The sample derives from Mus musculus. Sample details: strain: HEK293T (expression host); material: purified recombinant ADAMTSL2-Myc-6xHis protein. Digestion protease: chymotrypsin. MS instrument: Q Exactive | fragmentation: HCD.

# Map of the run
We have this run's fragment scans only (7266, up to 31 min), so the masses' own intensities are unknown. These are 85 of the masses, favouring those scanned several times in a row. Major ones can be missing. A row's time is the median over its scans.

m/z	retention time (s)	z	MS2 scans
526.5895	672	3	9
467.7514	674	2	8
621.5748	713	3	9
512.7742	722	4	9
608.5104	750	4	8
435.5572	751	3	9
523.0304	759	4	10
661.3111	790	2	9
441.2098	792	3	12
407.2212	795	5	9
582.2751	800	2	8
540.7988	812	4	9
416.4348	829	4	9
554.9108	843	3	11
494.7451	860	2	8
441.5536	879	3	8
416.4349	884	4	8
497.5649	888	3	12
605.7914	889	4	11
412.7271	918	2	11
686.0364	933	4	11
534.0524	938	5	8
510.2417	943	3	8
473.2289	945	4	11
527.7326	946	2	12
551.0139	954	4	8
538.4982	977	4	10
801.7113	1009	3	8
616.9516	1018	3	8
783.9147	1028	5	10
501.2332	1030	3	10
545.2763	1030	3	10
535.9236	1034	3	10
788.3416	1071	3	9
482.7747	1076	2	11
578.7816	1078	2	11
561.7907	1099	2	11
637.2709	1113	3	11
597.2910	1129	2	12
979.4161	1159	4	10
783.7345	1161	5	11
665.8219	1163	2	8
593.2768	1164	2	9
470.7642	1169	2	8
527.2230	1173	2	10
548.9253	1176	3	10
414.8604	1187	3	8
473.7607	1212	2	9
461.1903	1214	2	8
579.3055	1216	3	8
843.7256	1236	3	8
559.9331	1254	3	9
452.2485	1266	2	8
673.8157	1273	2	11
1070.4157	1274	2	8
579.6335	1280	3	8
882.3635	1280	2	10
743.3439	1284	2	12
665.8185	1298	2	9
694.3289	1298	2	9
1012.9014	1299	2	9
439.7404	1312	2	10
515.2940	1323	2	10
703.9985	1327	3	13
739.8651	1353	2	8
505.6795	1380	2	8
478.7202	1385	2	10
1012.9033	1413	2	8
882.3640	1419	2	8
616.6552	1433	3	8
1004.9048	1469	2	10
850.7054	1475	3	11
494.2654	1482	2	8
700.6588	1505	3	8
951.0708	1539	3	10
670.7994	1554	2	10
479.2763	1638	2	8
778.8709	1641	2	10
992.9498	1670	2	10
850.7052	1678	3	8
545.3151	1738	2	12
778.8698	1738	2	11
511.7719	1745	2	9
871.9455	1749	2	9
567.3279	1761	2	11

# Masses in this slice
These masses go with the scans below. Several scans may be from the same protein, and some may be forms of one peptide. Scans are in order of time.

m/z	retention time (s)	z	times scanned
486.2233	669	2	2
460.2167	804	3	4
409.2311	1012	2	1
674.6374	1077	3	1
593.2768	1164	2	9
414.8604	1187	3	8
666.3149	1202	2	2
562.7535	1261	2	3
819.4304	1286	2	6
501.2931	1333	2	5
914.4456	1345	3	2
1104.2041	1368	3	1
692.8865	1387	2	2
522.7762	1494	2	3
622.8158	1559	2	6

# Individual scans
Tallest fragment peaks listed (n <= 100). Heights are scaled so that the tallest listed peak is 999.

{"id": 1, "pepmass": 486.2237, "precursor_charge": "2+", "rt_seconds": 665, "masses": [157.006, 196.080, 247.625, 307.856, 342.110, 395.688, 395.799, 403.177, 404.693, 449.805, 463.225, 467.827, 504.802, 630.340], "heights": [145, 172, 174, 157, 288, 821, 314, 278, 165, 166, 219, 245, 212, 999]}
Peptide call: MRDVKC[Carbamidomethyl]Y, 0.90
Annotated peaks: b5 at 630.340, b6 2+ at 395.688, y2 at 342.110, b3 at 403.177

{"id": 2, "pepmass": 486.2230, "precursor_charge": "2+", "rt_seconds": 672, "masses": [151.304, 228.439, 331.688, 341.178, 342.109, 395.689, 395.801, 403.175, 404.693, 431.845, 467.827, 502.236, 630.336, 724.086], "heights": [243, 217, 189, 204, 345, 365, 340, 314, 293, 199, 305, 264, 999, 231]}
The same precursor as scan 1 and at about the same time. Shared peaks include scan 1's b3, b5, b6 2+ and y2.
Peptide call: MRDVKC[Carbamidomethyl]Y, 0.98
Annotated peaks: b5 at 630.336, b6 2+ at 395.689, y2 at 342.109, b3 at 403.175, b4 at 502.236

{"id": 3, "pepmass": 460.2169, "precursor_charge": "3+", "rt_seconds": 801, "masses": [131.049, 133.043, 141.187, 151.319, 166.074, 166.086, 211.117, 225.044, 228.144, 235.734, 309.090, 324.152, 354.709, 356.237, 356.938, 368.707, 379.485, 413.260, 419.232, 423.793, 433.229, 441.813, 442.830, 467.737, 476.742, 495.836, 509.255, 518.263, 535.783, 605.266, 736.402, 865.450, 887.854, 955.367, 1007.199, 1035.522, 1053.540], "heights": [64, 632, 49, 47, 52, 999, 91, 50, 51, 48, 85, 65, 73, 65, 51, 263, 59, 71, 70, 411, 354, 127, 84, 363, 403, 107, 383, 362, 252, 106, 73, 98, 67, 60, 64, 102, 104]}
Peptide call: ARK[Carbamidomethyl]PPEESTC[Carbamidomethyl]F, 0.60 / ARKPPE[Carbamidomethyl]ESTC[Carbamidomethyl]F, 0.05
Too few site-determining ions to place the modification firmly.
Annotated peaks for the leading candidate: y1 at 166.086, imm(C(cam)) at 133.043, b8 2+ at 476.742, b8-H2O 2+ at 467.737, b9-H2O 2+ at 518.263, b7 2+ at 433.229, b6 2+ at 368.707, b9-H2O at 1035.522, b7 at 865.450, b2-NH3 at 211.117, b6 at 736.402, b3 at 413.260, int PPE at 324.152, b2 at 228.144

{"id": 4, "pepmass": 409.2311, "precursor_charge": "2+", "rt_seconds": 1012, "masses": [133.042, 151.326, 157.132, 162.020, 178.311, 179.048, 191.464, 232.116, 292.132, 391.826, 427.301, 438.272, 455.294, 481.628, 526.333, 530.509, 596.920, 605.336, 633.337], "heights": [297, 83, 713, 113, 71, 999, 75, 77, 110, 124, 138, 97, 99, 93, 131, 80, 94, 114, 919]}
Peptide call: AIKVNLC[Carbamidomethyl], 0.95
Annotated peaks: y1 at 179.048, y5 at 633.337, a2 at 157.132, imm(C(cam)) at 133.042, b5 at 526.333, y2 at 292.132

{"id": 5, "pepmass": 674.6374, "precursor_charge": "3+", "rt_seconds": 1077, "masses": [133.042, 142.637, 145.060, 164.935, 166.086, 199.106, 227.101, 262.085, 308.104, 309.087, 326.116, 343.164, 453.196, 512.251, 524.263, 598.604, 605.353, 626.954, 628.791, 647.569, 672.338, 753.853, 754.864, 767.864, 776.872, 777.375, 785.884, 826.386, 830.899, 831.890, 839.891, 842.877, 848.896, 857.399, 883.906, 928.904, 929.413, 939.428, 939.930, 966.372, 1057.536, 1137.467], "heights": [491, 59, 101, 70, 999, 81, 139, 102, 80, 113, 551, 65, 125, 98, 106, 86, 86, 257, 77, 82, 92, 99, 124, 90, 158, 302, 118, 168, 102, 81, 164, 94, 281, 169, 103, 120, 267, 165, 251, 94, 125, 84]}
Peptide call: SGPEC[Carbamidomethyl]GLARKPPEESTC[Carbamidomethyl]F, 0.90
Annotated peaks: y1 at 166.086, y2 at 326.116, imm(C(cam)) at 133.042, b16 2+ at 848.896, y16 2+ isotope at 939.930, y14 2+ at 826.386, y16 2+ at 939.428, b16-H2O 2+ at 839.891, int PPEE at 453.196, b14 2+ at 754.864, b17 2+ at 928.904, b2 at 145.060, y8 at 966.372, y2-H2O at 308.104

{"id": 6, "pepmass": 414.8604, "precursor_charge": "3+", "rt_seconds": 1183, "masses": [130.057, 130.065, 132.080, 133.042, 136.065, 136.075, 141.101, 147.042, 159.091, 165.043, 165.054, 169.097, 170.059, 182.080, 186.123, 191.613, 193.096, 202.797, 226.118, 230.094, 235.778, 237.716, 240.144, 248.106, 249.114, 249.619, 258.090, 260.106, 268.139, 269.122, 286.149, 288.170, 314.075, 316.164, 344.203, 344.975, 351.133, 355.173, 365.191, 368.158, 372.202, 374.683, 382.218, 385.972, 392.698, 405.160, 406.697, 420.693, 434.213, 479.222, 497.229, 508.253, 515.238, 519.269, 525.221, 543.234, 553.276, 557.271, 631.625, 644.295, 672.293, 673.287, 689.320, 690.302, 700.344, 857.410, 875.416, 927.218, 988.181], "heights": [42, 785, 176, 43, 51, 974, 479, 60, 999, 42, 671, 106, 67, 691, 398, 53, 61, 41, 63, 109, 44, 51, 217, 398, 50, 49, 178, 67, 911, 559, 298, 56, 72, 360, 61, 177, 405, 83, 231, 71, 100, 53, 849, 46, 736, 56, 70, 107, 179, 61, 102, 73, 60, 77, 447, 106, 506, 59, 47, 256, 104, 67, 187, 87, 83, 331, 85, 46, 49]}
Peptide call: ERPC[Carbamidomethyl]FK[Carbamidomethyl]WY, 0.90
Annotated peaks: imm(W) at 159.091, imm(Y) at 136.075, b2-H2O at 268.139, y1 at 182.080, b2-NH3 at 269.122, y3 at 553.276, b4-H2O at 525.221, b6-H2O at 857.410, b2 at 286.149, b3-H2O at 365.191, int PC[Carbamidomethyl] at 258.090, int PC[Carbamidomethyl]-CO at 230.094, b4 at 543.234, b5-H2O at 672.293, int K[Carbamidomethyl]W at 372.202, b5 at 690.302, b6 at 875.416, y4 at 700.344, int FK[Carbamidomethyl]W at 519.269, y2 at 368.158, y6 2+ at 479.222, a4 at 515.238, y7 2+ at 557.271, int PC[Carbamidomethyl]F at 405.160, imm(C(cam)) at 133.042

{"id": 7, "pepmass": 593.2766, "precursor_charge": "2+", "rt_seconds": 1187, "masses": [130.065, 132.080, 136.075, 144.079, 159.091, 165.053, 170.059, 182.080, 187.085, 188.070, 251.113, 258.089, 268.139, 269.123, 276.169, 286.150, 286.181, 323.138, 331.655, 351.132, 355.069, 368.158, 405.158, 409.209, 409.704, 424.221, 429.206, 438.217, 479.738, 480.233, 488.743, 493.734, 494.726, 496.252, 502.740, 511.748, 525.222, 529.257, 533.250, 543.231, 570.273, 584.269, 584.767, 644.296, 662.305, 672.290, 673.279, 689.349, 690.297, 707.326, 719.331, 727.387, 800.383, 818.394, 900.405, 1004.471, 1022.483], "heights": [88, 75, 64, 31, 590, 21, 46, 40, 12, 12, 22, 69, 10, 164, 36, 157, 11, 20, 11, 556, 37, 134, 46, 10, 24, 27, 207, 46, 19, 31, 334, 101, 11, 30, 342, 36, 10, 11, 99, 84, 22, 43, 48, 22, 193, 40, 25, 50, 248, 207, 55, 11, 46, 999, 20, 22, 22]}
Compared with scan 6, the neutral mass is about 57.02 Da lighter. Recurring here: that scan's b2, b4, b5, y1 and y2. Moved by the same mass: that scan's b6 to 818.394, y3 to 496.252.
Peptide call: ERPC[Carbamidomethyl]FKWY, 0.99
Annotated peaks: b6 at 818.394, imm(W) at 159.091, b7 2+ at 502.740, b5 at 690.297, a5 at 662.305, b2-NH3 at 269.123, b2 at 286.150, y2 at 368.158, b7-H2O 2+ at 493.734, int PC[Carbamidomethyl]FK at 533.250, b4 at 543.231, int PC[Carbamidomethyl] at 258.089, imm(Y) at 136.075, int PC[Carbamidomethyl]FKW at 719.331, precursor-NH3 2+ at 584.767, int PC[Carbamidomethyl]F at 405.158, b6-H2O at 800.383, precursor-H2O 2+ at 584.269, b5-H2O at 672.290, y1 at 182.080, int FK at 276.169, y3 at 496.252, b5-NH3 at 673.279, b6 2+ at 409.704, b7 at 1004.471, y6 at 900.405, b4-H2O at 525.222, b2-H2O at 268.139

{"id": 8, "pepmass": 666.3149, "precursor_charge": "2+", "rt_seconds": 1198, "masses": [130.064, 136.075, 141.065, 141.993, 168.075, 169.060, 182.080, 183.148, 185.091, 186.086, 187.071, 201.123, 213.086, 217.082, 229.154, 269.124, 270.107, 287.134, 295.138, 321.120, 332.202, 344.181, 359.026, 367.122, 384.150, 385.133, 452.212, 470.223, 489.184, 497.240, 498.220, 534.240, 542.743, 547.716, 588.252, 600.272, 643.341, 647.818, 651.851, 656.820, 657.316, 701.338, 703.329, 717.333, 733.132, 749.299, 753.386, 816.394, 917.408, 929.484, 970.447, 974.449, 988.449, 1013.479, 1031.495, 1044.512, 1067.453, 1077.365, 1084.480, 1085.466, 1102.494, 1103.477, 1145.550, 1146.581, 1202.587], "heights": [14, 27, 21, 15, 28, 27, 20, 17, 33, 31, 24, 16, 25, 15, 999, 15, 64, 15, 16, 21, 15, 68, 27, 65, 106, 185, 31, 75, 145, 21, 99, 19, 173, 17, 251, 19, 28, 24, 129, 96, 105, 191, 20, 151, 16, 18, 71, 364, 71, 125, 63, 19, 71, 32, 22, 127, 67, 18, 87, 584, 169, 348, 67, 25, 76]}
Peptide call: QGTDIVRGC[Carbamidomethyl]DPL at M+1, 0.85
Annotated peaks: y2 at 229.154, b10-NH3 at 1085.466, y7 at 816.394, b4-NH3 at 385.133, b10-H2O 2+ at 542.743, b10 at 1102.494, y6 at 717.333, int RGC[Carbamidomethyl]D at 489.184, y9 at 1044.512, y8 at 929.484, b4-H2O at 384.150, precursor-NH3 2+ at 657.316, b5-NH3 at 498.220, precursor-H2O 2+ at 656.820, b10-H2O at 1084.480, y11 at 1202.587, b7-NH3 at 753.386, y3 at 344.181, y10 at 1145.550, b3-NH3 at 270.107, b9-NH3 at 970.447, int DP-CO at 185.091, b2 at 186.086, b2-H2O at 168.075, b2-NH3 at 169.060, int DP at 213.086, b5-H2O at 497.240, b11 2+ at 600.272, b3-H2O at 269.124, b3 at 287.134, int TD at 217.082

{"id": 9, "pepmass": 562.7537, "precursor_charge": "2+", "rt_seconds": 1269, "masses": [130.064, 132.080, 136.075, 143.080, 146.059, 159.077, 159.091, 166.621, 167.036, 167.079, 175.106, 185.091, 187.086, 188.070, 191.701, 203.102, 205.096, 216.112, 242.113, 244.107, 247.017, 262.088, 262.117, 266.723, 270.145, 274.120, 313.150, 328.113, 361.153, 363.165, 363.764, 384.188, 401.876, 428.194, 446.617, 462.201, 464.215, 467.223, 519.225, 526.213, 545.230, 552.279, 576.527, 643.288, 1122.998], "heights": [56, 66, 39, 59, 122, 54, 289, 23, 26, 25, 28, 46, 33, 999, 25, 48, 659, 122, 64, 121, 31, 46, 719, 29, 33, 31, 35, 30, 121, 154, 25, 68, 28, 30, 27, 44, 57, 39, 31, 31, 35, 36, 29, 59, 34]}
Peptide call: AAGTTC[Carbamidomethyl]VTTGW, 0.99
Annotated peaks: y2 at 262.117, y1 at 205.096, imm(W) at 159.091, y3 at 363.165, y2-H2O at 244.107, int TC[Carbamidomethyl]V at 361.153, b5-H2O at 384.188, b2 at 143.080, b7-H2O at 643.288, y4 at 464.215, int GT at 159.077, int TT at 203.102, int TT-H2O at 185.091, int TTC[Carbamidomethyl]V at 462.201, y1-H2O at 187.086, int TT-CO at 175.106

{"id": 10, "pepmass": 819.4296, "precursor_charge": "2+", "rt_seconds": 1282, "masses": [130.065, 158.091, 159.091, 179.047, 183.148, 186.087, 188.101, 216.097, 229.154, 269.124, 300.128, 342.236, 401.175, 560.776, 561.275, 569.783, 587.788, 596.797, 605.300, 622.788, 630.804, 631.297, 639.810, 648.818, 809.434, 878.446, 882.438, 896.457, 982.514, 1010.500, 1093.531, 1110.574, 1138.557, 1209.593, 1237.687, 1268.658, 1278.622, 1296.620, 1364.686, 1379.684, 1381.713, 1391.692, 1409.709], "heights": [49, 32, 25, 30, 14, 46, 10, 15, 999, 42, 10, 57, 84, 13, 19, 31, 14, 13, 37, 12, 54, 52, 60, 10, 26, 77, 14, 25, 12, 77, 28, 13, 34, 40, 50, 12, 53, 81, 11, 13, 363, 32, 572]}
Peptide call: NANTPDRLQQASLPL, 0.99
Annotated peaks: y2 at 229.154, b13 at 1409.709, a13 at 1381.713, b4 at 401.175, b12 at 1296.620, b9 at 1010.500, b12-H2O 2+ at 639.810, y3 at 342.236, b12-H2O at 1278.622, y11 at 1237.687, b2 at 186.087, b11 at 1209.593, b11 2+ at 605.300, b10 at 1138.557, b13-H2O at 1391.692, a2 at 158.091, b10 2+ at 569.783, b10-NH3 2+ at 561.275, int NT at 216.097, b8 at 882.438, b10-H2O 2+ at 560.776, b3 at 300.128, int NT-CO at 188.101, b12 2+ at 648.818

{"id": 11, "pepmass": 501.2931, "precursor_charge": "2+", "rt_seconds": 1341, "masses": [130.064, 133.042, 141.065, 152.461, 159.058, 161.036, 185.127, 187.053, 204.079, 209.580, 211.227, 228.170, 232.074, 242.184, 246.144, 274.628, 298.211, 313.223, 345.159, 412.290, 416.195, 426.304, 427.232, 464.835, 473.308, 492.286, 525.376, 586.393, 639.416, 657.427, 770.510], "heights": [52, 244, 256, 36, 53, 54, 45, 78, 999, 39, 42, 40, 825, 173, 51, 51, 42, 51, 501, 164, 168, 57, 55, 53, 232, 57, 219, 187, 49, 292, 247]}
Peptide call: C[Carbamidomethyl]ALAIKVNL, 0.99
Annotated peaks: a2 at 204.079, b2 at 232.074, b3 at 345.159, y6 at 657.427, y7 at 770.510, a1 at 133.042, y4 at 473.308, y5 at 586.393, int IK at 242.184, b4 at 416.195, int AIKV at 412.290, int LAIK at 426.304, precursor-H2O 2+ at 492.286, b8-NH3 2+ at 427.232, y2 at 246.144, int AIK at 313.223, int AL at 185.127, int LAI at 298.211, int KV at 228.170

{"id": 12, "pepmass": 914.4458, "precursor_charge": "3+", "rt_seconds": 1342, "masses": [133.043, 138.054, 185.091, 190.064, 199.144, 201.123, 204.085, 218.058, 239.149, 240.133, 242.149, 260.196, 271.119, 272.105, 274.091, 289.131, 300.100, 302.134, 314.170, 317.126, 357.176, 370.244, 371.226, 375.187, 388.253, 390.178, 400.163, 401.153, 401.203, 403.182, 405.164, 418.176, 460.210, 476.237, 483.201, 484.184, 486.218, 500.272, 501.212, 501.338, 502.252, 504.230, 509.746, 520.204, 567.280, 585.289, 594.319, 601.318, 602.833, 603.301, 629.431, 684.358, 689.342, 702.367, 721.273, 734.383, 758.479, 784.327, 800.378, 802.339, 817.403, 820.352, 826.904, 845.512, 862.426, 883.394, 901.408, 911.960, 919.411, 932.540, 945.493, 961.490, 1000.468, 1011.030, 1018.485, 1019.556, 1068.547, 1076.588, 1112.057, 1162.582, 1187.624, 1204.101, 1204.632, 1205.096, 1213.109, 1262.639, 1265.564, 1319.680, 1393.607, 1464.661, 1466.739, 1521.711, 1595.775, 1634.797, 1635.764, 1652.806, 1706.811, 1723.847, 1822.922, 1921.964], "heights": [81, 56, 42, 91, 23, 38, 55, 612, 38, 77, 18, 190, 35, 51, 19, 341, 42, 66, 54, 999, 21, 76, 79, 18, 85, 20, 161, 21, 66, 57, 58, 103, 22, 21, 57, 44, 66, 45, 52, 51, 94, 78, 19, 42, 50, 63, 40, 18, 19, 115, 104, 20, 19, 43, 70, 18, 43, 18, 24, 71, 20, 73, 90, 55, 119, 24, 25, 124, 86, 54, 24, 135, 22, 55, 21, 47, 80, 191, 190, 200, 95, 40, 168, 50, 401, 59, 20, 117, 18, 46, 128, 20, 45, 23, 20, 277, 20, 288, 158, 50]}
Peptide call: C[Carbamidomethyl]GVTTSDVVVAGEFDQGSSSEKIQKL, 0.99
Annotated peaks: b3 at 317.126, b2 at 218.058, y23 2+ at 1213.109, a3 at 289.131, y16 at 1723.847, y15 at 1652.806, y22 2+ at 1162.582, y10 at 1076.588, y2 at 260.196, y21 2+ at 1112.057, y11 at 1204.632, b4-H2O at 400.163, y17 at 1822.922, y18 2+ at 961.490, y13 at 1466.739, y17 2+ at 911.960, y16 2+ at 862.426, y12 at 1319.680, y5 at 629.431, b4 at 418.176, y11-NH3 at 1187.624, a2 at 190.064, y15 2+ at 826.904, b9 at 919.411, y3 at 388.253, a1 at 133.043, y20 2+ at 1068.547, y3-NH3 at 371.226, y3-H2O at 370.244, b8 at 820.352, b8-H2O at 802.339, b7 at 721.273, int SDVV at 401.203, int SDV at 302.134, y24 2+ at 1262.639, int TTSD at 405.164, int TSDV at 403.182, y7 at 845.512, y19 2+ at 1011.030, int DVV at 314.170, y8 at 932.540, b5-H2O at 501.212, y4 at 501.338, y18 at 1921.964, y9 at 1019.556, y14 at 1595.775, y6 at 758.479, int EFDQ at 520.204, y11-NH3 2+ at 594.319, y23-H2O 2+ at 1204.101, int VT at 201.123, b9-H2O at 901.408, int VV at 199.144, y15-H2O at 1634.797, b10-H2O at 1000.468, b10 at 1018.485, int VAGE at 357.176, y15-NH3 at 1635.764, y16-NH3 at 1706.811, a4 at 390.178, y11 2+ at 602.833, int IQ at 242.149

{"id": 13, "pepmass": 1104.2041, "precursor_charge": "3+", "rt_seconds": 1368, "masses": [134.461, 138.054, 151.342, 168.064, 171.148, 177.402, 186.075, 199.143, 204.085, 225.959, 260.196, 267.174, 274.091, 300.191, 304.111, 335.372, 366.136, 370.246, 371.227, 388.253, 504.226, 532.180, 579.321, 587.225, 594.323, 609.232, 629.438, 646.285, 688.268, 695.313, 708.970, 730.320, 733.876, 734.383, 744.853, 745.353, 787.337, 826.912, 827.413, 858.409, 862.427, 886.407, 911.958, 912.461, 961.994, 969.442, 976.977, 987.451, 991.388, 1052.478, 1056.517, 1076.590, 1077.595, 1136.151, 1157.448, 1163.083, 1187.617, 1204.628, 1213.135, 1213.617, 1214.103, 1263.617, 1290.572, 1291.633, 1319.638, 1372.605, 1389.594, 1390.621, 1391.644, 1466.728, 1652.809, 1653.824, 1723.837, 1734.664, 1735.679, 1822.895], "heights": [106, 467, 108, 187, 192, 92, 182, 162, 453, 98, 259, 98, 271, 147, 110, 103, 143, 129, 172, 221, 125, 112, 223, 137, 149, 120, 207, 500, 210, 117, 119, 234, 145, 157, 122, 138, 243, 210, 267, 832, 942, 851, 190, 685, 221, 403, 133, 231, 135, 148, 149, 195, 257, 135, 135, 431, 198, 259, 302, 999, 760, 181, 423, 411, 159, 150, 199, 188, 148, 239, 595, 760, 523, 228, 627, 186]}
Compared with scan 12, the neutral mass is about 569.27 Da heavier. The peaks in common include that scan's y10, y13, y15, y15 2+, y16, y16 2+, y17 and y17 2+. Moved by the same mass: that scan's b2 to 787.337 (b8 here), b3 to 886.407 (b9 here), b4 to 987.451 (b10 here), b7 to 1290.572 (b13 here).
Peptide call: VVTAAHC[Trioxidation]GVTTSDVVVAGEFDQGSSSEKIQKL, 0.90
Annotated peaks: y16 2+ at 862.427, b9 at 886.407, b18 2+ at 858.409, y15 isotope at 1653.824, y15 at 1652.809, y16 at 1723.837, b13 at 1290.572, b10-H2O at 969.442, y15 2+ isotope at 827.413, y2 at 260.196, y10 isotope at 1077.595, b8 at 787.337, y13 at 1466.728, b7 at 730.320, b10 at 987.451, b6 at 579.321, y3 at 388.253, y15 2+ at 826.912, y5 at 629.438, y11-NH3 at 1187.617, y10 at 1076.590, a2 at 171.148, y17 2+ at 911.958, y17 at 1822.895, b4 at 371.227, b2 at 199.143, y13 2+ isotope at 734.383, y11-NH3 2+ at 594.323, b3 at 300.191, y13 2+ at 733.876, b15 2+ isotope at 745.353, y3-H2O at 370.246, b15 2+ at 744.853, b14 2+ at 695.313, int TSD at 304.111

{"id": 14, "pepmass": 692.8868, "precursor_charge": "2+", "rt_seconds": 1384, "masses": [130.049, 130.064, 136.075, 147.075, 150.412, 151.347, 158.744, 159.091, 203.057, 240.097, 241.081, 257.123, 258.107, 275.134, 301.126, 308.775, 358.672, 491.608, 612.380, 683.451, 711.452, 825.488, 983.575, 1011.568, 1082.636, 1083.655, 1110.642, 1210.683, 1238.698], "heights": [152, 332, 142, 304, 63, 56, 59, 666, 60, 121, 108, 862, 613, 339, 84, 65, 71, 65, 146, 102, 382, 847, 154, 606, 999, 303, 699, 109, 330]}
Peptide call: ARVTALVNWVQQ, 0.99
Annotated peaks: a10 at 1082.636, y2-H2O at 257.123, b8 at 825.488, b10 at 1110.642, imm(W) at 159.091, y2-NH3 at 258.107, b9 at 1011.568, b7 at 711.452, y2 at 275.134, b11 at 1238.698, y1 at 147.075, a9 at 983.575, y1-NH3 at 130.049, b6 at 612.380, a7 at 683.451, int NW at 301.126

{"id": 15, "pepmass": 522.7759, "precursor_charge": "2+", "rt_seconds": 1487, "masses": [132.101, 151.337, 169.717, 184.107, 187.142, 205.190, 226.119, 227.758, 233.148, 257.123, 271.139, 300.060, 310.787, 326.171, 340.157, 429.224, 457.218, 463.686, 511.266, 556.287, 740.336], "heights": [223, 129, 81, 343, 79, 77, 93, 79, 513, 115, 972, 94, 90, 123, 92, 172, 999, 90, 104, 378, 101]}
Peptide call: [Carbamidomethyl]-VNWVQQTL, 0.75
Annotated peaks: b3 at 457.218, b2 at 271.139, y2 at 233.148, b4 at 556.287, y1 at 132.101, a3 at 429.224, int QQ at 257.123

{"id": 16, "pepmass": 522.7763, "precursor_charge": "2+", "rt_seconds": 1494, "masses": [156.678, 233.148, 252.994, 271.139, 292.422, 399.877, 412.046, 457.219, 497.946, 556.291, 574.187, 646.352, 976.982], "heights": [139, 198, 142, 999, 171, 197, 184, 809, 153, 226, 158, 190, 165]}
Peptide call: [Carbamidomethyl]-VNWVQQTL, 0.75
Annotated peaks: b2 at 271.139, b3 at 457.219, b4 at 556.291, y2 at 233.148

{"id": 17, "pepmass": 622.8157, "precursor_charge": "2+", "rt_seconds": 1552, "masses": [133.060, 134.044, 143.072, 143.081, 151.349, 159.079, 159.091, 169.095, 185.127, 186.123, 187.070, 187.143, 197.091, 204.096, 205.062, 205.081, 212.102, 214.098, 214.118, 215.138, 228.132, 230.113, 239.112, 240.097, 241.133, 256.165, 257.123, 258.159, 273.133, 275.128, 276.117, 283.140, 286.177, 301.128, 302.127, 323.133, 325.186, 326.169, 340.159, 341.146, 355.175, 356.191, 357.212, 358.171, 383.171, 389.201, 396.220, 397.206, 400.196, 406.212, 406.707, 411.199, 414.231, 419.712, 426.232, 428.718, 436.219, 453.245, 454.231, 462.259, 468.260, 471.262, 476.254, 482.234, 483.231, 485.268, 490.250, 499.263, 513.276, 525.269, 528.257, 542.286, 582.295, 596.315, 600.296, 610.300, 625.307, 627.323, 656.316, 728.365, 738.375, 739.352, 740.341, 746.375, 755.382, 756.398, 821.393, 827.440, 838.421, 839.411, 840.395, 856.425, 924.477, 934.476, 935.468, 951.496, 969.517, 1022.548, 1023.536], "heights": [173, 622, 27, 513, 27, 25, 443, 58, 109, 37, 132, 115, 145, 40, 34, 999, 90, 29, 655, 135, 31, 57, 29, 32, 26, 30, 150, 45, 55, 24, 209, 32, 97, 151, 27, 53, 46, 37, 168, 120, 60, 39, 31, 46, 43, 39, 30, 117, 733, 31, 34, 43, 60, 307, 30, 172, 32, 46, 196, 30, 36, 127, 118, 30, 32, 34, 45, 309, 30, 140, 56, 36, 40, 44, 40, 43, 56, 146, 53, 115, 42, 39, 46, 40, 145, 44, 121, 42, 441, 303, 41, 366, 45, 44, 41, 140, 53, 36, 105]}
Peptide call: VNWVQQTLAAN[Deamidated], 0.99
Annotated peaks: y2 at 205.081, b3 at 400.196, b2 at 214.118, y1 at 134.044, int AA at 143.081, imm(W) at 159.091, b7-H2O at 838.421, b7 at 856.425, b4 at 499.263, b7-NH3 at 839.411, y3 at 276.117, int QQT-H2O at 340.159, int NW at 301.128, int QQ at 257.123, b5 at 627.323, b2-NH3 at 197.091, b6 at 755.382, b8-H2O at 951.496, int TL at 215.138, y2-H2O at 187.070, int TL-CO at 187.143, y7-H2O at 728.365, int LA at 185.127, b9-NH3 at 1023.536, int TLA at 286.177, int QT-H2O at 212.102, int QTLA at 414.231, int QT at 230.113, int NWVQ at 528.257, int NW-CO at 273.133, b8 at 969.517, int QQT at 358.171, y5 at 490.250, b3-NH3 at 383.171, b5-NH3 at 610.300, y6-H2O at 600.296, y7 at 746.375, int VQQ at 356.191, y4 at 389.201, a2 at 186.123, b9-H2O at 1022.548, int VQ at 228.132, int TLAA at 357.212, int LAA at 256.165, b4-NH3 at 482.234

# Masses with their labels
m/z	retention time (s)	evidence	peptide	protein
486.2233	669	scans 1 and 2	MRDVKC[Carbamidomethyl]Y	Adamtsl2
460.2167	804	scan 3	ARK[Carbamidomethyl]PPEESTC[Carbamidomethyl]F (uncertain)	Adamtsl2, if the peptide is right
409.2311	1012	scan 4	AIKVNLC[Carbamidomethyl]	Adamtsl2
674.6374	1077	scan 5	SGPEC[Carbamidomethyl]GLARKPPEESTC[Carbamidomethyl]F	Adamtsl2
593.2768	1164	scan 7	ERPC[Carbamidomethyl]FKWY	Adamtsl2
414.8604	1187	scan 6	ERPC[Carbamidomethyl]FK[Carbamidomethyl]WY	Adamtsl2
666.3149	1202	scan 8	QGTDIVRGC[Carbamidomethyl]DPL at M+1	Adamtsl2
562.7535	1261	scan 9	AAGTTC[Carbamidomethyl]VTTGW	Chymotrypsinogen A (P00766) of Bos taurus, a contaminant
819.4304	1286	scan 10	NANTPDRLQQASLPL	Chymotrypsinogen A (P00766) of Bos taurus, a contaminant
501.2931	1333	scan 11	C[Carbamidomethyl]ALAIKVNL	Adamtsl2
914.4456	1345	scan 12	C[Carbamidomethyl]GVTTSDVVVAGEFDQGSSSEKIQKL	Chymotrypsinogen A (P00766) of Bos taurus, a contaminant
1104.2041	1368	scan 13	VVTAAHC[Trioxidation]GVTTSDVVVAGEFDQGSSSEKIQKL	Chymotrypsinogen A (P00766) of Bos taurus, a contaminant
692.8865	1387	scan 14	ARVTALVNWVQQ	Chymotrypsinogen A (P00766) of Bos taurus, a contaminant
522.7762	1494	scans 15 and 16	[Carbamidomethyl]-VNWVQQTL (uncertain)	Chymotrypsinogen A (P00766) of Bos taurus, a contaminant, if the peptide is right
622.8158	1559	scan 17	VNWVQQTLAAN[Deamidated]	Chymotrypsinogen A (P00766) of Bos taurus, a contaminant

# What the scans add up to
- Scans 1, 2, 4, 5, 6, 7, 8 and 11: 6 peptides of ADAMTS-like protein 2 (Adamtsl2, Q7TSK7). These scans cover residues 839-864, 881-899 and 930-939 of its 957 residues. Scan 3 may belong here too.
- Scans 9, 10, 12, 13, 14 and 17: 6 peptides of Chymotrypsinogen A (P00766, Bos taurus), a common contaminant. These scans cover residues 52-83, 131-141, 148-162 and 229-245 of its 245 residues. Scans 15 and 16 may belong here too.